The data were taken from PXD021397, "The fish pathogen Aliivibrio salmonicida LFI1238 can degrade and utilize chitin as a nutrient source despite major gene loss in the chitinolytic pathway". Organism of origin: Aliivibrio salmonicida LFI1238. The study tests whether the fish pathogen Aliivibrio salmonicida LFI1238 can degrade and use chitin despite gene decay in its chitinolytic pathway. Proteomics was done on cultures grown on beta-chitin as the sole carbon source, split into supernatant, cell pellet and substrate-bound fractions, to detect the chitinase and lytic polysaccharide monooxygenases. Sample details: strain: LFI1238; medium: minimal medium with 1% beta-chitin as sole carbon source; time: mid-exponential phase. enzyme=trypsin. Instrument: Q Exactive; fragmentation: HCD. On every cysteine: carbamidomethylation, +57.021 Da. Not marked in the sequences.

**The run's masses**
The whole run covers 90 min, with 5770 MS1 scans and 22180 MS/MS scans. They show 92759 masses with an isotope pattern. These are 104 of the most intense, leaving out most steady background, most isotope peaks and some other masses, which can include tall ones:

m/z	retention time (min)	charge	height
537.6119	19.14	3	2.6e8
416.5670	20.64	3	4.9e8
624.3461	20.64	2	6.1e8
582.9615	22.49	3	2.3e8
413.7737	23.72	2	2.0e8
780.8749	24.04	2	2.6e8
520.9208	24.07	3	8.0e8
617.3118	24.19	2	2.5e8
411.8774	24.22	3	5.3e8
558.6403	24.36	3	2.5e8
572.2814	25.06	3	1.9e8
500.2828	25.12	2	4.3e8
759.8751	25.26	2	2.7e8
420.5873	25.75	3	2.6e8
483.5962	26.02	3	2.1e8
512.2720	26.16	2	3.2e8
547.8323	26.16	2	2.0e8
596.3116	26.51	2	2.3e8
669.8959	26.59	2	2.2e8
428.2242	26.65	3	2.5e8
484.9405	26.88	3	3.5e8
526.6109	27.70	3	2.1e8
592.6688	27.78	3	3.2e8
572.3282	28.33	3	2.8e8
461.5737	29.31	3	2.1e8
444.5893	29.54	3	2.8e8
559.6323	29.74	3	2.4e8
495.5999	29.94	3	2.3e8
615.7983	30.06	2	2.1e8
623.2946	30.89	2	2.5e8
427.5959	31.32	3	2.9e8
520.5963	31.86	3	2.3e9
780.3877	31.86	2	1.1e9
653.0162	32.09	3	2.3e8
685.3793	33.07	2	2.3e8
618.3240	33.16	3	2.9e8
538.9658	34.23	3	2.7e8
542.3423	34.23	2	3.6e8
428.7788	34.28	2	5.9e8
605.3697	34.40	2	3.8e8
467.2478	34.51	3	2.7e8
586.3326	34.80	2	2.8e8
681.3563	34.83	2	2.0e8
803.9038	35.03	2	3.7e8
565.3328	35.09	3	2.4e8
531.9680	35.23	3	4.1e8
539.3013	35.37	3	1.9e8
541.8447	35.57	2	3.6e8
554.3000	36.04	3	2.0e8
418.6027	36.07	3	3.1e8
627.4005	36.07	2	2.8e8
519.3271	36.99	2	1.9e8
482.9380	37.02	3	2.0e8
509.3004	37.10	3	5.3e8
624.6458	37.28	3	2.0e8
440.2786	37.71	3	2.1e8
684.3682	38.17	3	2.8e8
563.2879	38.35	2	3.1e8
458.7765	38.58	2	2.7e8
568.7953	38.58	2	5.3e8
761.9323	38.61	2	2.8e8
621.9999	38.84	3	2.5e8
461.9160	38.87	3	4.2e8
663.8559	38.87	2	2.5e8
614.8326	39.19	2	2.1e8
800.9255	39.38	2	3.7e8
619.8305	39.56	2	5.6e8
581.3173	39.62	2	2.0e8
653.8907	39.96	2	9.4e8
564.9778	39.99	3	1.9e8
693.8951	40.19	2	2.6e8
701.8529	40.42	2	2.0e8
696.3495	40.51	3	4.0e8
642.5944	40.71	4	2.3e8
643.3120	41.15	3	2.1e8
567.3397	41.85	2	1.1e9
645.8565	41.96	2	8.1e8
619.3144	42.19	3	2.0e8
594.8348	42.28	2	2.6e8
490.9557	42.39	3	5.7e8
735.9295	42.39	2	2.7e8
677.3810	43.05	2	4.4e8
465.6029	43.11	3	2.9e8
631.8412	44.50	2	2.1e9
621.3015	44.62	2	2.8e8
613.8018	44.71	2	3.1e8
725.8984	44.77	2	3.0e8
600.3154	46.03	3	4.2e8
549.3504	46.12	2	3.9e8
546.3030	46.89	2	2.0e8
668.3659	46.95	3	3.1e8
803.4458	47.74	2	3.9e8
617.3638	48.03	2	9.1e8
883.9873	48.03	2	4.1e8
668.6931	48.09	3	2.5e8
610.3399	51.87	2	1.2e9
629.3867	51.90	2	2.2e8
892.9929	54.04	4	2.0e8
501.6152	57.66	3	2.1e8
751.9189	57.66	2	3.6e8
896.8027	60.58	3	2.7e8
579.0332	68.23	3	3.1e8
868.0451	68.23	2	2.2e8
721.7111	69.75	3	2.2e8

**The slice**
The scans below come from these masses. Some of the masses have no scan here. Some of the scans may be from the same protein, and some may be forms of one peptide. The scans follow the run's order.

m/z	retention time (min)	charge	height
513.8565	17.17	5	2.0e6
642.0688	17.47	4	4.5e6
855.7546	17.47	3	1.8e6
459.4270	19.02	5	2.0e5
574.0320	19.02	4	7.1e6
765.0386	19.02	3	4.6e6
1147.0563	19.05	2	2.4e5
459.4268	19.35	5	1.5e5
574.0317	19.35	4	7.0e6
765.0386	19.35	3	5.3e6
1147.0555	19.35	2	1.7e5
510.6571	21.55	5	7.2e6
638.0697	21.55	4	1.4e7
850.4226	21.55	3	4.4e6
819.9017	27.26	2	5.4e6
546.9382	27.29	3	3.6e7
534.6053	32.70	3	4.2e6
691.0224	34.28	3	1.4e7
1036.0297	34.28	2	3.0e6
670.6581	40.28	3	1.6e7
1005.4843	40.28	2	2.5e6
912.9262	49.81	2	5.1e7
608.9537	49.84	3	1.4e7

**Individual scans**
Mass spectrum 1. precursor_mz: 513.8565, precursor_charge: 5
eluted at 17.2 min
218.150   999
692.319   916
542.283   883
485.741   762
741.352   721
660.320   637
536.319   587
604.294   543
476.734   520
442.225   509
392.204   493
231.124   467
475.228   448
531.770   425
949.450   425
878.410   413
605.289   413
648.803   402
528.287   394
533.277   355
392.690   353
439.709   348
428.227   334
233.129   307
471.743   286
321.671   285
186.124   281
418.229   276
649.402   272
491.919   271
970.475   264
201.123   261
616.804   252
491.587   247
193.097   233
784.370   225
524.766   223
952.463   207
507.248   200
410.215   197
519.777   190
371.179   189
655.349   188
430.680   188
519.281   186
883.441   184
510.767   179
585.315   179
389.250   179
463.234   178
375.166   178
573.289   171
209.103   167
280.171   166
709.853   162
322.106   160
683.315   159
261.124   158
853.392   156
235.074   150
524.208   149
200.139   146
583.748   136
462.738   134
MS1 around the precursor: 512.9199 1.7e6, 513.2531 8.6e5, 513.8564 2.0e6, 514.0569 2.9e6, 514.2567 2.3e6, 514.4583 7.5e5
Fragment annotation:
218.150 y(2)
418.229 y(4)
604.294 y(6)
741.352 y(7)
371.179 y(7)++
878.410 y(8)
439.709 y(8)++
949.450 y(9)
475.228 y(9)++
531.770 y(10)++
605.289 y(11)++
648.803 y(12)++
692.319 y(13)++
410.215 b(4)
784.370 b(7)
392.690 b(7)++
883.441 b(8)
442.225 b(8)++
970.475 b(9)
485.741 b(9)++
542.283 b(10)++
200.139 y(2)-H2O
201.123 y(2)-NH3
573.289 y(11)-CH4SO++
616.804 y(12)-CH4SO++
660.320 y(13)-CH4SO++
683.315 y(13)-H2O++
392.204 b(4)-H2O
952.463 b(9)-H2O
476.734 b(9)-H2O++
533.277 b(10)-H2O++
186.124 internal GK
209.103 internal AH
233.129 internal PY-CO
235.074 internal SM[Oxidation]
261.124 internal PY
322.106 internal SSM[Oxidation]
375.166 internal PYN
Hits:
1. SGKHPYNVSLVSSM[Oxidation]IAHHGEAEAK (almost certain)

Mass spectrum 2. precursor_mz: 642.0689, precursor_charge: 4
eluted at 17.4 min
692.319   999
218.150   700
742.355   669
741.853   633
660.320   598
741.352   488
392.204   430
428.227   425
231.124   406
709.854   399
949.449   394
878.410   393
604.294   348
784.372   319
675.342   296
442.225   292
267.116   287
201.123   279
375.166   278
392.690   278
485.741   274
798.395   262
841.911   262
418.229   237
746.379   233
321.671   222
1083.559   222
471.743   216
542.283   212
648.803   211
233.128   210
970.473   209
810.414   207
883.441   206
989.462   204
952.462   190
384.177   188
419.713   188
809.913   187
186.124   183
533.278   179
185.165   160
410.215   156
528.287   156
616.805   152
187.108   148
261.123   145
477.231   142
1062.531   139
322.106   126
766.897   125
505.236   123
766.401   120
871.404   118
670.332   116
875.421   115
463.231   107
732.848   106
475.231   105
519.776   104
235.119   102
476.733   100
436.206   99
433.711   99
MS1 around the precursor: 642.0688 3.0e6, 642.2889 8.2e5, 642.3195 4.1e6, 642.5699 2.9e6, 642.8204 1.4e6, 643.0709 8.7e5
Same neutral mass as scan 1, at another charge and at about the same time. Recurring here: scan 1's y(4), y(6), y(7), y(8), y(9), y(9)++, y(12)++ and y(13)++.
Fragment annotation:
218.150 y(2)
418.229 y(4)
604.294 y(6)
741.352 y(7)
878.410 y(8)
949.449 y(9)
475.231 y(9)++
1062.531 y(10)
648.803 y(12)++
692.319 y(13)++
741.853 y(14)++
798.395 y(15)++
841.911 y(16)++
410.215 b(4)
670.332 b(6)
784.372 b(7)
392.690 b(7)++
883.441 b(8)
442.225 b(8)++
970.473 b(9)
485.741 b(9)++
1083.559 b(10)
542.283 b(10)++
201.123 y(2)-NH3
616.805 y(12)-CH4SO++
660.320 y(13)-CH4SO++
709.854 y(14)-CH4SO++
732.848 y(14)-H2O++
766.401 y(15)-CH4SO++
809.913 y(16)-CH4SO++
392.204 b(4)-H2O
384.177 b(7)-NH3++
433.711 b(8)-NH3++
952.462 b(9)-H2O
476.733 b(9)-H2O++
477.231 b(9)-NH3++
533.278 b(10)-H2O++
186.124 internal GK
187.108 internal VS
233.128 internal PY-CO
235.119 internal HP
261.123 internal PY
322.106 internal SSM[Oxidation]
375.166 internal PYN
742.355 y(14)++ M+1
766.897 y(15)-CH4SO++ M+1
810.414 y(16)-CH4SO++ M+1
Hits:
1. SGKHPYNVSLVSSM[Oxidation]IAHHGEAEAK (almost certain)

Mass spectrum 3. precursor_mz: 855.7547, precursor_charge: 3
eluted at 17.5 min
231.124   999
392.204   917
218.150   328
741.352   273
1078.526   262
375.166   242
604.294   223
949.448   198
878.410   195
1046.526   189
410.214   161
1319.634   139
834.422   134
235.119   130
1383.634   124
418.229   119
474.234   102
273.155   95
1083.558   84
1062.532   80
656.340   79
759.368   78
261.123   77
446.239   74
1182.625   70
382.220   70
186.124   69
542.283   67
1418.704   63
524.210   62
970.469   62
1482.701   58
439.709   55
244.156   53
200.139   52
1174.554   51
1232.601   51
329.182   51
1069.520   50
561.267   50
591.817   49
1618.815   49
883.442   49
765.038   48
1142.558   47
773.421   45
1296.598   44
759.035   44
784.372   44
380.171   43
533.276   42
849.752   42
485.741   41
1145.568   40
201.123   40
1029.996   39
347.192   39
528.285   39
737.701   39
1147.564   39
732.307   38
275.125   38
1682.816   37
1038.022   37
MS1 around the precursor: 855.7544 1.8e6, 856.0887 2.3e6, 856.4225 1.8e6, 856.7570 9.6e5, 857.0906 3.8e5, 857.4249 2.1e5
Same neutral mass as scan 1, in a different charge state and at about the same time. Shared peaks include that scan's b(10)++, y(2), y(4), y(6), y(7), y(8), y(8)++ and y(9).
Fragment annotation:
218.150 y(2)
347.192 y(3)
418.229 y(4)
604.294 y(6)
741.352 y(7)
878.410 y(8)
439.709 y(8)++
949.448 y(9)
1062.532 y(10)
1296.598 y(12)
1383.634 y(13)
1482.701 y(14)
1682.816 y(16)
1029.996 y(19)++
1078.526 y(20)++
765.038 y(21)+++
273.155 b(3)
410.214 b(4)
784.372 b(7)
883.442 b(8)
970.469 b(9)
485.741 b(9)++
1083.558 b(10)
542.283 b(10)++
1182.625 b(11)
591.817 b(11)++
1174.554 b(22)++
200.139 y(2)-H2O
201.123 y(2)-NH3
329.182 y(3)-H2O
1145.568 y(11)-CH4SO
1232.601 y(12)-CH4SO
1319.634 y(13)-CH4SO
1418.704 y(14)-CH4SO
1618.815 y(16)-CH4SO
1046.526 y(20)-CH4SO++
1069.520 y(20)-H2O++
392.204 b(4)-H2O
533.276 b(10)-H2O++
382.220 a(4)
834.422 precursor-CH4SO+++
849.752 precursor-H2O+++
186.124 internal GK
235.119 internal HP
261.123 internal PY
275.125 internal HH
375.166 internal PYN
474.234 internal PYNV
561.267 internal PYNVS
Hits:
1. SGKHPYNVSLVSSM[Oxidation]IAHHGEAEAK (almost certain)

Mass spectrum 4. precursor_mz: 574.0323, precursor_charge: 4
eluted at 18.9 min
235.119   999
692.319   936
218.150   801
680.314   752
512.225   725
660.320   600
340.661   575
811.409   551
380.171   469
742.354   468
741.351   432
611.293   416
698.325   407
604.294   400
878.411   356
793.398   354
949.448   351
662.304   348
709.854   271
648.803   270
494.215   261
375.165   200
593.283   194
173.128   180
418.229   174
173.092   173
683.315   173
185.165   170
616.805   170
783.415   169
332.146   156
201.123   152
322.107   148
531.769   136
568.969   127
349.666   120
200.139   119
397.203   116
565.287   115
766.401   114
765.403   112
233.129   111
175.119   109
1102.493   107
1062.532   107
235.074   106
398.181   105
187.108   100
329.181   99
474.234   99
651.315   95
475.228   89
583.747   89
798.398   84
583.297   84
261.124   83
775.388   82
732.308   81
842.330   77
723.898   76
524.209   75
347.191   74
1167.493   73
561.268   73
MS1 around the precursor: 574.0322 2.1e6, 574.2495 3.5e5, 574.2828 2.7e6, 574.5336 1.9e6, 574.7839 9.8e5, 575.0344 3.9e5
Compared with scan 3, the neutral mass is about 272.14 Da lighter. The peaks in common include scan 3's y(2), y(3), y(4), y(6), y(7), y(8), y(9) and y(10). Moved by the same mass, divided by the ion's charge: scan 3's b(7) to 512.225 (b(4) here), b(8) to 611.293 (b(5) here), b(9) to 698.325 (b(6) here), b(9)++ to 349.666 (b(6)++ here), b(10) to 811.409 (b(7) here).
Fragment annotation:
218.150 y(2)
347.191 y(3)
418.229 y(4)
604.294 y(6)
741.351 y(7)
878.411 y(8)
949.448 y(9)
475.228 y(9)++
1062.532 y(10)
531.769 y(10)++
648.803 y(12)++
692.319 y(13)++
798.398 y(15)++
235.119 b(2)
398.181 b(3)
512.225 b(4)
611.293 b(5)
698.325 b(6)
349.666 b(6)++
811.409 b(7)
200.139 y(2)-H2O
201.123 y(2)-NH3
329.181 y(3)-H2O
616.805 y(12)-CH4SO++
660.320 y(13)-CH4SO++
683.315 y(13)-H2O++
766.401 y(15)-CH4SO++
380.171 b(3)-H2O
494.215 b(4)-H2O
593.283 b(5)-H2O
680.314 b(6)-H2O
340.661 b(6)-H2O++
793.398 b(7)-H2O
397.203 b(7)-H2O++
583.297 a(5)
783.415 a(7)
187.108 internal VS
233.129 internal PY-CO
235.074 internal SM[Oxidation]
261.124 internal PY
322.107 internal SSM[Oxidation]
332.146 internal HHG
375.165 internal PYN
474.234 internal PYNV
561.268 internal PYNVS
Hits:
1. HPYNVSLVSSM[Oxidation]IAHHGEAEAK (almost certain)

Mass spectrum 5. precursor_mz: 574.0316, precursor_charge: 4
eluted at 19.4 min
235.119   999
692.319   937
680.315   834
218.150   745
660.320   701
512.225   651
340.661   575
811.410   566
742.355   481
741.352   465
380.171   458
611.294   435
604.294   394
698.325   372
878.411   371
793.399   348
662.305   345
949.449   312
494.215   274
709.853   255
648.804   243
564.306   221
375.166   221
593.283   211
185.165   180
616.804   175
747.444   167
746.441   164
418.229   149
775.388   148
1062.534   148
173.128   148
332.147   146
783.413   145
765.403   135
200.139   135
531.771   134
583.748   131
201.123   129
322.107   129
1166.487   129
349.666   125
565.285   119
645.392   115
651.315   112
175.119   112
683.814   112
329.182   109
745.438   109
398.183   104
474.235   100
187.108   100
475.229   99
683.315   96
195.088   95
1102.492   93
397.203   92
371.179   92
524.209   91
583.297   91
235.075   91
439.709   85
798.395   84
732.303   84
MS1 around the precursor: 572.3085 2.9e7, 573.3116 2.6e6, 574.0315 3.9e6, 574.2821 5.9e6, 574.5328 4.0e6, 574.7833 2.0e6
The same precursor as scan 4 and at about the same time. Shared peaks include that scan's y(8), y(9), y(9)++, y(10), y(10)++, y(12)++, y(13)++ and y(15)++.
Fragment annotation:
218.150 y(2)
418.229 y(4)
604.294 y(6)
741.352 y(7)
371.179 y(7)++
878.411 y(8)
439.709 y(8)++
949.449 y(9)
475.229 y(9)++
1062.534 y(10)
531.771 y(10)++
648.804 y(12)++
692.319 y(13)++
798.395 y(15)++
235.119 b(2)
398.183 b(3)
512.225 b(4)
611.294 b(5)
698.325 b(6)
349.666 b(6)++
811.410 b(7)
200.139 y(2)-H2O
201.123 y(2)-NH3
329.182 y(3)-H2O
616.804 y(12)-CH4SO++
660.320 y(13)-CH4SO++
683.315 y(13)-H2O++
380.171 b(3)-H2O
494.215 b(4)-H2O
593.283 b(5)-H2O
680.315 b(6)-H2O
340.661 b(6)-H2O++
793.399 b(7)-H2O
397.203 b(7)-H2O++
583.297 a(5)
783.413 a(7)
187.108 internal VS
195.088 internal HG
235.075 internal SM[Oxidation]
322.107 internal SSM[Oxidation]
332.147 internal HHG
375.166 internal PYN
474.235 internal PYNV
683.814 y(13)-H2O++ M+1
Hits:
1. HPYNVSLVSSM[Oxidation]IAHHGEAEAK (almost certain)

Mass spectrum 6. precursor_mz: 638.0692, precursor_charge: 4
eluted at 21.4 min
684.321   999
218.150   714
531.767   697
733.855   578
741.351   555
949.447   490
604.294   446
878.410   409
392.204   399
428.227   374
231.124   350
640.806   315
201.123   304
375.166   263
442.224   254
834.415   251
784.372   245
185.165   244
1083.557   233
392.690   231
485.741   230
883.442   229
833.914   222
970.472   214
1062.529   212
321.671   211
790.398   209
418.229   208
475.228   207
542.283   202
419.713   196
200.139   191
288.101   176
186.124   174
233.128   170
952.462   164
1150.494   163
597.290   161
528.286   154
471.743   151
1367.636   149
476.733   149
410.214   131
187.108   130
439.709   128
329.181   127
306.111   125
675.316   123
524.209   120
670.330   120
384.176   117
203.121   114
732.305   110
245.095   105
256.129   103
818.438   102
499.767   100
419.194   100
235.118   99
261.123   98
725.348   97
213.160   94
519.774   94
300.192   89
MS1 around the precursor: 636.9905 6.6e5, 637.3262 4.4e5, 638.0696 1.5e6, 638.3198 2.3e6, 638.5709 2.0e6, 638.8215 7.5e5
Relative to scan 3, this peptide measures about 15.99 Da lighter. Shared peaks include scan 3's y(2), y(4), y(6), y(7), y(8), y(8)++, y(9) and y(10). Moved by the same mass: scan 3's y(13) to 1367.636.
Fragment annotation:
218.150 y(2)
418.229 y(4)
604.294 y(6)
741.351 y(7)
878.410 y(8)
439.709 y(8)++
949.447 y(9)
475.228 y(9)++
1062.529 y(10)
531.767 y(10)++
597.290 y(11)++
640.806 y(12)++
1367.636 y(13)
684.321 y(13)++
733.855 y(14)++
790.398 y(15)++
833.914 y(16)++
410.214 b(4)
670.330 b(6)
784.372 b(7)
392.690 b(7)++
883.442 b(8)
442.224 b(8)++
970.472 b(9)
485.741 b(9)++
1083.557 b(10)
542.283 b(10)++
200.139 y(2)-H2O
201.123 y(2)-NH3
329.181 y(3)-H2O
675.316 y(13)-H2O++
725.348 y(14)-NH3++
256.129 b(3)-NH3
392.204 b(4)-H2O
384.176 b(7)-NH3++
952.462 b(9)-H2O
476.733 b(9)-H2O++
185.165 internal LV-CO
186.124 internal GK
187.108 internal VS
213.160 internal LV
233.128 internal PY-CO
235.118 internal HP
261.123 internal PY
288.101 internal SSM-H2O
300.192 internal VSL
306.111 internal SSM
375.166 internal PYN
419.194 internal SSMI
834.415 y(16)++ M+1
Hits:
1. SGKHPYNVSLVSSMIAHHGEAEAK (almost certain)

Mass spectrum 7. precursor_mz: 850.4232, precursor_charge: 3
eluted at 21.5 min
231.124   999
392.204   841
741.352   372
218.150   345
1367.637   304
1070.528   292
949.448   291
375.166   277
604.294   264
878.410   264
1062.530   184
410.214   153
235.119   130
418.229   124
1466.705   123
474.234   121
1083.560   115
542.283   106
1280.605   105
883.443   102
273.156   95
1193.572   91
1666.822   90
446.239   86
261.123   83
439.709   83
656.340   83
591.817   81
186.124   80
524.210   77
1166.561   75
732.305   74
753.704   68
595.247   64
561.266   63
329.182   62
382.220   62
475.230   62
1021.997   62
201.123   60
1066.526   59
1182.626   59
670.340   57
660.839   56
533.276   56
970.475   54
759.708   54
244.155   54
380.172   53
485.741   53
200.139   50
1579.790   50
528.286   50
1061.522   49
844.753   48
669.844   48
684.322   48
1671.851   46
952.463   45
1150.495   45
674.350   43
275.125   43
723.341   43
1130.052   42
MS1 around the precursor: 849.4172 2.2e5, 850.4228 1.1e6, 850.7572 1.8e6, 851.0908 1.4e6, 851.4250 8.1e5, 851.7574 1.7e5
The same neutral mass as scan 6, at another charge and at about the same time. The peaks in common include that scan's y(7), y(8), y(8)++, y(9), y(9)++, y(10), y(13) and y(13)++.
Fragment annotation:
218.150 y(2)
418.229 y(4)
604.294 y(6)
741.352 y(7)
878.410 y(8)
439.709 y(8)++
949.448 y(9)
475.230 y(9)++
1062.530 y(10)
1193.572 y(11)
1280.605 y(12)
1367.637 y(13)
684.322 y(13)++
1466.705 y(14)
1579.790 y(15)
1666.822 y(16)
1021.997 y(19)++
1070.528 y(20)++
759.708 y(21)+++
273.156 b(3)
410.214 b(4)
883.443 b(8)
970.475 b(9)
485.741 b(9)++
1083.560 b(10)
542.283 b(10)++
1182.626 b(11)
591.817 b(11)++
1671.851 b(16)
1066.526 b(20)++
1166.561 b(22)++
200.139 y(2)-H2O
201.123 y(2)-NH3
329.182 y(3)-H2O
723.341 y(7)-H2O
1061.522 y(20)-H2O++
1130.052 y(21)-H2O++
392.204 b(4)-H2O
952.463 b(9)-H2O
533.276 b(10)-H2O++
669.844 b(13)-H2O++
382.220 a(4)
844.753 precursor-NH3+++
186.124 internal GK
235.119 internal HP
261.123 internal PY
275.125 internal HH
375.166 internal PYN
474.234 internal PYNV
561.266 internal PYNVS
674.350 internal PYNVSL
670.340 b(13)-H2O++ M+1
Hits:
1. SGKHPYNVSLVSSMIAHHGEAEAK (almost certain)

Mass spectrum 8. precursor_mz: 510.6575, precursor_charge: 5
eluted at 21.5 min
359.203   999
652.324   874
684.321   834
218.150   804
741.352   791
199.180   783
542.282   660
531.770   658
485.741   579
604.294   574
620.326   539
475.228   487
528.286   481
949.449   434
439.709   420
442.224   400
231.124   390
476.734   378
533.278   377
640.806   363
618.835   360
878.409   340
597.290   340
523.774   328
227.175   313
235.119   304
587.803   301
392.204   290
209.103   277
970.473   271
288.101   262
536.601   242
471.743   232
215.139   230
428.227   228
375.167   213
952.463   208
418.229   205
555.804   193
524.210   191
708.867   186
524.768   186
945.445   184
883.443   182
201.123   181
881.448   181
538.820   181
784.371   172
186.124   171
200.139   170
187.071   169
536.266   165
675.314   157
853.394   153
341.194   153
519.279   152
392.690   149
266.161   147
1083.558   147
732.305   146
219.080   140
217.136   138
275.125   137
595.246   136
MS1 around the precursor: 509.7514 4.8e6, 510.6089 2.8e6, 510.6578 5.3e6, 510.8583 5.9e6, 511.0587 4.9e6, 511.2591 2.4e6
Same neutral mass as scan 7, at another charge and at about the same time. The peaks in common include scan 7's y(4), y(6), y(7), y(8), y(8)++, y(9), y(9)++ and y(13)++.
Fragment annotation:
218.150 y(2)
418.229 y(4)
604.294 y(6)
741.352 y(7)
878.409 y(8)
439.709 y(8)++
949.449 y(9)
475.228 y(9)++
531.770 y(10)++
597.290 y(11)++
640.806 y(12)++
684.321 y(13)++
784.371 b(7)
392.690 b(7)++
883.443 b(8)
442.224 b(8)++
970.473 b(9)
485.741 b(9)++
1083.558 b(10)
542.282 b(10)++
200.139 y(2)-H2O
201.123 y(2)-NH3
675.314 y(13)-H2O++
392.204 b(4)-H2O
652.324 b(6)-H2O
952.463 b(9)-H2O
476.734 b(9)-H2O++
533.278 b(10)-H2O++
186.124 internal GK
187.071 internal GE
209.103 internal AH
219.080 internal SM
235.119 internal HP
266.161 internal KH
275.125 internal HH
375.167 internal PYN
Hits:
1. SGKHPYNVSLVSSMIAHHGEAEAK (almost certain)

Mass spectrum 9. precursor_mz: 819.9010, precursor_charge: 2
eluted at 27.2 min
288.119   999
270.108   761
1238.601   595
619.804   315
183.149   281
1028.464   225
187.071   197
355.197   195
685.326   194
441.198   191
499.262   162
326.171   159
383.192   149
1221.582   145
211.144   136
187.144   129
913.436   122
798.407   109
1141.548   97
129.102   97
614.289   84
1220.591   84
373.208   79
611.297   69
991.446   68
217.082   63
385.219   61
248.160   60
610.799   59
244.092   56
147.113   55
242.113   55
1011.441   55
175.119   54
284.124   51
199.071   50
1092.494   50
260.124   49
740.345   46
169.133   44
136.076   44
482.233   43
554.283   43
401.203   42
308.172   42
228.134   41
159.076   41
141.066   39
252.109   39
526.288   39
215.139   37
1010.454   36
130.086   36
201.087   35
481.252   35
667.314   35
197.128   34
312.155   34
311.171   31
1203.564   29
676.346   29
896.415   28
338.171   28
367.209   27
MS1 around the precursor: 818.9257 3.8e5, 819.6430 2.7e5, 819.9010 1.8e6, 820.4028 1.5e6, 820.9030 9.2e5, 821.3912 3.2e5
Fragment annotation:
147.113 y(1)
248.160 y(2)
385.219 y(3)
499.262 y(4)
614.289 y(5)
685.326 y(6)
798.407 y(7)
913.436 y(8)
1028.464 y(9)
1141.548 y(10)
1238.601 y(11)
619.804 y(11)++
676.346 y(12)++
187.071 b(2)
288.119 b(3)
401.203 b(4)
129.102 y(1)-H2O
130.086 y(1)-NH3
367.209 y(3)-H2O
481.252 y(4)-H2O
482.233 y(4)-NH3
667.314 y(6)-H2O
896.415 y(8)-NH3
1010.454 y(9)-H2O
1011.441 y(9)-NH3
1220.591 y(11)-H2O
1221.582 y(11)-NH3
610.799 y(11)-H2O++
611.297 y(11)-NH3++
270.108 b(3)-H2O
383.192 b(4)-H2O
159.076 a(2)
260.124 a(3)
373.208 a(4)
183.149 internal LP-CO
187.144 internal TL-CO
197.128 internal TL-H2O
199.071 internal DT-H2O
211.144 internal LP
215.139 internal TL
217.082 internal DT
252.109 internal NH
326.171 internal PLD
441.198 internal PLDD
554.283 internal PLDDI
Hits:
1. ADTLPLDDIADNHTK (almost certain)

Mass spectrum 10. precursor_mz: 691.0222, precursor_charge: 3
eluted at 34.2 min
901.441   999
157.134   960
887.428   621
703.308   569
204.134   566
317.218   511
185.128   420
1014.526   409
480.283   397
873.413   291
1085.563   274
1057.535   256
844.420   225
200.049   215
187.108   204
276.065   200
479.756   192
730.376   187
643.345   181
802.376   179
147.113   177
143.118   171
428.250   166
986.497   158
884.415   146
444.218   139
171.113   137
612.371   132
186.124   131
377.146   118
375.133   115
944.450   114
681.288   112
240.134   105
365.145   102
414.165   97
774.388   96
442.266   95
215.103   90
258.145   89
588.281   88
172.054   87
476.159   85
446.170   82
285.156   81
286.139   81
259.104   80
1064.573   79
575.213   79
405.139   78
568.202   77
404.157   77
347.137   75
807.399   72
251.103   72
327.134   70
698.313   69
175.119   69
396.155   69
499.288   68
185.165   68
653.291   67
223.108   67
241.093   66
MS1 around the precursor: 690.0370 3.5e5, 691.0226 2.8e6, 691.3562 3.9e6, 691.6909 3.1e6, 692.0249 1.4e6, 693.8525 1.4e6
Fragment annotation:
147.113 y(1)
204.134 y(2)
317.218 y(3)
480.283 y(4)
643.345 y(5)
730.376 y(6)
844.420 y(7)
901.441 y(8)
1014.526 y(9)
1085.563 y(10)
185.128 b(2)
442.266 b(4)
499.288 b(5)
612.371 b(6)
887.428 b(8)
444.218 b(8)++
986.497 b(9)
1057.535 b(10)
186.124 y(2)-H2O
187.108 y(2)-NH3
884.415 y(8)-NH3
157.134 a(2)
143.118 internal GL-CO
171.113 internal GL
215.103 internal DV
223.108 internal SY-CO
240.134 internal KE-H2O
241.093 internal GNS-H2O
251.103 internal SY
258.145 internal KE
259.104 internal GNS
276.065 internal CD
285.156 internal LGN
286.139 internal DVA
327.134 internal YY
347.137 internal NSY-H2O
365.145 internal NSY
375.133 internal CDV
396.155 internal SYY-H2O
414.165 internal SYY
428.250 internal IKEG
446.170 internal GLCD
Hits:
1. AIKEGLCDVALGNSYYLGK (almost certain)

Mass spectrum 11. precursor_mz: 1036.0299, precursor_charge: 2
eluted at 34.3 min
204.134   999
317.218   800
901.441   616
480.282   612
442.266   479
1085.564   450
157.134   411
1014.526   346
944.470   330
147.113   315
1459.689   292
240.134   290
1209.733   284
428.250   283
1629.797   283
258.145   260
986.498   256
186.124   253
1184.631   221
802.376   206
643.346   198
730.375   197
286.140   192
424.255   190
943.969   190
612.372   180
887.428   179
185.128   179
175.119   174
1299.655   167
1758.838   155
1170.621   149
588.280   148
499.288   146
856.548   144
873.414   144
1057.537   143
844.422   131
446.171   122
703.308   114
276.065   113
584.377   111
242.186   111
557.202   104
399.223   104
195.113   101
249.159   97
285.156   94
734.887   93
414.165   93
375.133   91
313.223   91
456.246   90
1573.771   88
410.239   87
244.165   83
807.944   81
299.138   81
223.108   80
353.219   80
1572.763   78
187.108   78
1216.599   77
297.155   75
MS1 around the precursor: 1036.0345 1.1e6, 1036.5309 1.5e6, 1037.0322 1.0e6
The same neutral mass as scan 10, at another charge and at about the same time. The peaks in common include that scan's y(3), y(4), y(5), y(6), y(7), y(8), y(9) and y(10).
Fragment annotation:
147.113 y(1)
204.134 y(2)
317.218 y(3)
480.282 y(4)
643.346 y(5)
730.375 y(6)
844.422 y(7)
901.441 y(8)
1014.526 y(9)
1085.564 y(10)
1184.631 y(11)
1299.655 y(12)
1459.689 y(13)
1572.763 y(14)
1629.797 y(15)
1758.838 y(16)
943.969 y(17)++
185.128 b(2)
313.223 b(3)
442.266 b(4)
499.288 b(5)
612.372 b(6)
887.428 b(8)
986.498 b(9)
1057.537 b(10)
1170.621 b(11)
186.124 y(2)-H2O
187.108 y(2)-NH3
424.255 b(4)-H2O
1573.771 b(15)-H2O
157.134 a(2)
584.377 a(6)
240.134 internal KE-H2O
242.186 internal IK
258.145 internal KE
276.065 internal CD
285.156 internal LGN
286.140 internal DVA
375.133 internal CDV
399.223 internal DVAL
414.165 internal SYY
428.250 internal IKEG
446.171 internal GLCD
944.470 y(17)++ M+1
Hits:
1. AIKEGLCDVALGNSYYLGK (almost certain)

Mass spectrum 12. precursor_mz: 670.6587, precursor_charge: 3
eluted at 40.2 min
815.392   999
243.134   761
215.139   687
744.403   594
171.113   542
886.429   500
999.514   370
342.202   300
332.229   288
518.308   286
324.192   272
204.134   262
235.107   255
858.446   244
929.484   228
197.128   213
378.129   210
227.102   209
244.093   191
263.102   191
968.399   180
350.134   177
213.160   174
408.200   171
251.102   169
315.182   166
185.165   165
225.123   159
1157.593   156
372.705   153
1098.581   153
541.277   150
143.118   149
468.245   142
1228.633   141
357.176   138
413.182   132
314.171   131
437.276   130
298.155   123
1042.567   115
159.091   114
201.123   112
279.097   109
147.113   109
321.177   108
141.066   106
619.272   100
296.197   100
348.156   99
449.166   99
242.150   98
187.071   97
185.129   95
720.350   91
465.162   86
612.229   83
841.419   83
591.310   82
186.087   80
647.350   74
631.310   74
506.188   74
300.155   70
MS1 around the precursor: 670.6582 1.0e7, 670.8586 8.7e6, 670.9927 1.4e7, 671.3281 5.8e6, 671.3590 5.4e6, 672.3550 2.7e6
Fragment annotation:
147.113 y(1)
204.134 y(2)
332.229 y(3)
518.308 y(4)
647.350 y(5)
744.403 y(6)
372.705 y(6)++
858.446 y(7)
929.484 y(8)
1042.567 y(9)
1157.593 y(10)
1228.633 y(11)
171.113 b(2)
242.150 b(3)
357.176 b(4)
619.272 b(6)
968.399 b(9)
841.419 y(7)-NH3
143.118 a(2)
244.093 internal GAD
300.155 internal ADL
350.134 internal DYA
378.129 internal DFD
413.182 internal PEW
449.166 internal ADFD
465.162 internal DYAD
541.277 internal PEWK
159.091 W immonium
Hits:
1. LGADFDYADLANPEWKGK (almost certain)

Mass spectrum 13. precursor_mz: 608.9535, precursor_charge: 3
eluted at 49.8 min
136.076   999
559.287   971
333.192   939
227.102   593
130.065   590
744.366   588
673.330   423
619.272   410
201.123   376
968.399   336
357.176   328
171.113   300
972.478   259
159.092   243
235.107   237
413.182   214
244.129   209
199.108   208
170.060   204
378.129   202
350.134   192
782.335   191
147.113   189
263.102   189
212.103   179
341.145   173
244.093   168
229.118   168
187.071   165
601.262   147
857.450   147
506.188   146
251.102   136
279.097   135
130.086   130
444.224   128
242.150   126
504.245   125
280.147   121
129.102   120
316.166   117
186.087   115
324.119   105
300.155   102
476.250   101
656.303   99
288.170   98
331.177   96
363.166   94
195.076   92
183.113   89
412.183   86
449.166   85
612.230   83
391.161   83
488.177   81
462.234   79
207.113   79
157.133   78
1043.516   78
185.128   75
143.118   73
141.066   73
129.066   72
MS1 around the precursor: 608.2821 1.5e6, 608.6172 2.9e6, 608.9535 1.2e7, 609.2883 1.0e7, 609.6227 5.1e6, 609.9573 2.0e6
Compared with scan 12, the neutral mass is about 185.12 Da lighter. Recurring here: that scan's b(2), b(3), b(4), b(6), b(9) and y(1). Moved by the same mass, divided by the ion's charge: that scan's y(4) to 333.192 (y(2) here), y(5) to 462.234 (y(3) here), y(6) to 559.287 (y(4) here), y(6)++ to 280.147 (y(4)++ here), y(7) to 673.330 (y(5) here).
Fragment annotation:
147.113 y(1)
333.192 y(2)
462.234 y(3)
559.287 y(4)
280.147 y(4)++
673.330 y(5)
744.366 y(6)
857.450 y(7)
972.478 y(8)
1043.516 y(9)
171.113 b(2)
242.150 b(3)
357.176 b(4)
504.245 b(5)
619.272 b(6)
782.335 b(7)
968.399 b(9)
129.102 y(1)-H2O
130.086 y(1)-NH3
316.166 y(2)-NH3
444.224 y(3)-H2O
656.303 y(5)-NH3
601.262 b(6)-H2O
143.118 a(2)
476.250 a(5)
129.066 internal GA
157.133 internal LA-CO
185.128 internal LA
186.087 internal AN
187.071 internal AD
199.108 internal PE-CO
201.123 internal DL-CO
207.113 internal YA-CO
212.103 internal NP
227.102 internal PE
229.118 internal DL
235.107 internal YA
244.093 internal GAD
251.102 internal DY-CO
263.102 internal DF
279.097 internal DY
300.155 internal ADL
341.145 internal NPE
350.134 internal DYA
378.129 internal DFD
391.161 internal GADF
412.183 internal ANPE
413.182 internal PEW
449.166 internal ADFD
136.076 Y immonium
159.092 W immonium
Hits:
1. LGADFDYADLANPEWK (almost certain)

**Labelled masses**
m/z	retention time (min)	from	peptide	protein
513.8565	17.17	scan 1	SGKHPYNVSLVSSM[Oxidation]IAHHGEAEAK	fbpA
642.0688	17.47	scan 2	SGKHPYNVSLVSSM[Oxidation]IAHHGEAEAK	fbpA
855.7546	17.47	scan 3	SGKHPYNVSLVSSM[Oxidation]IAHHGEAEAK	fbpA
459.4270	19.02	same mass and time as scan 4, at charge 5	HPYNVSLVSSM[Oxidation]IAHHGEAEAK	fbpA
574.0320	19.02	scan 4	HPYNVSLVSSM[Oxidation]IAHHGEAEAK	fbpA
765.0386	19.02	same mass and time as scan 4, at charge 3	HPYNVSLVSSM[Oxidation]IAHHGEAEAK	fbpA
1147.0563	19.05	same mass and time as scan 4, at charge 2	HPYNVSLVSSM[Oxidation]IAHHGEAEAK	fbpA
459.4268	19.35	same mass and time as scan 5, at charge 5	HPYNVSLVSSM[Oxidation]IAHHGEAEAK	fbpA
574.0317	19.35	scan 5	HPYNVSLVSSM[Oxidation]IAHHGEAEAK	fbpA
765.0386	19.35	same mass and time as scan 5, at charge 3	HPYNVSLVSSM[Oxidation]IAHHGEAEAK	fbpA
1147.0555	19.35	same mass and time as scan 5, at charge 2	HPYNVSLVSSM[Oxidation]IAHHGEAEAK	fbpA
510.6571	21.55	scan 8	SGKHPYNVSLVSSMIAHHGEAEAK	fbpA
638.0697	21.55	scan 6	SGKHPYNVSLVSSMIAHHGEAEAK	fbpA
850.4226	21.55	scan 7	SGKHPYNVSLVSSMIAHHGEAEAK	fbpA
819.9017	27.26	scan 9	ADTLPLDDIADNHTK	fbpA
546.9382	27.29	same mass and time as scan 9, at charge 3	ADTLPLDDIADNHTK	fbpA
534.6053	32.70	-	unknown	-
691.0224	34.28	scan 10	AIKEGLCDVALGNSYYLGK	fbpA
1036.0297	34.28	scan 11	AIKEGLCDVALGNSYYLGK	fbpA
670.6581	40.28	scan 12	LGADFDYADLANPEWKGK	fbpA
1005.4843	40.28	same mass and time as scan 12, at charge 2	LGADFDYADLANPEWKGK	fbpA
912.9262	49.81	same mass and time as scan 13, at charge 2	LGADFDYADLANPEWK	fbpA
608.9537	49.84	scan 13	LGADFDYADLANPEWK	fbpA

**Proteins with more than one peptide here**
- Scans 1, 2, 3, 4, 5, 6, 7, 8, 9, 10, 11, 12 and 13: 6 peptides of Iron(III) ABC transporter, periplasmic iron-compound-binding protein (fbpA, B6EL20). These scans cover residues 136-153, 158-181, 205-223 and 311-325 of its 337 residues.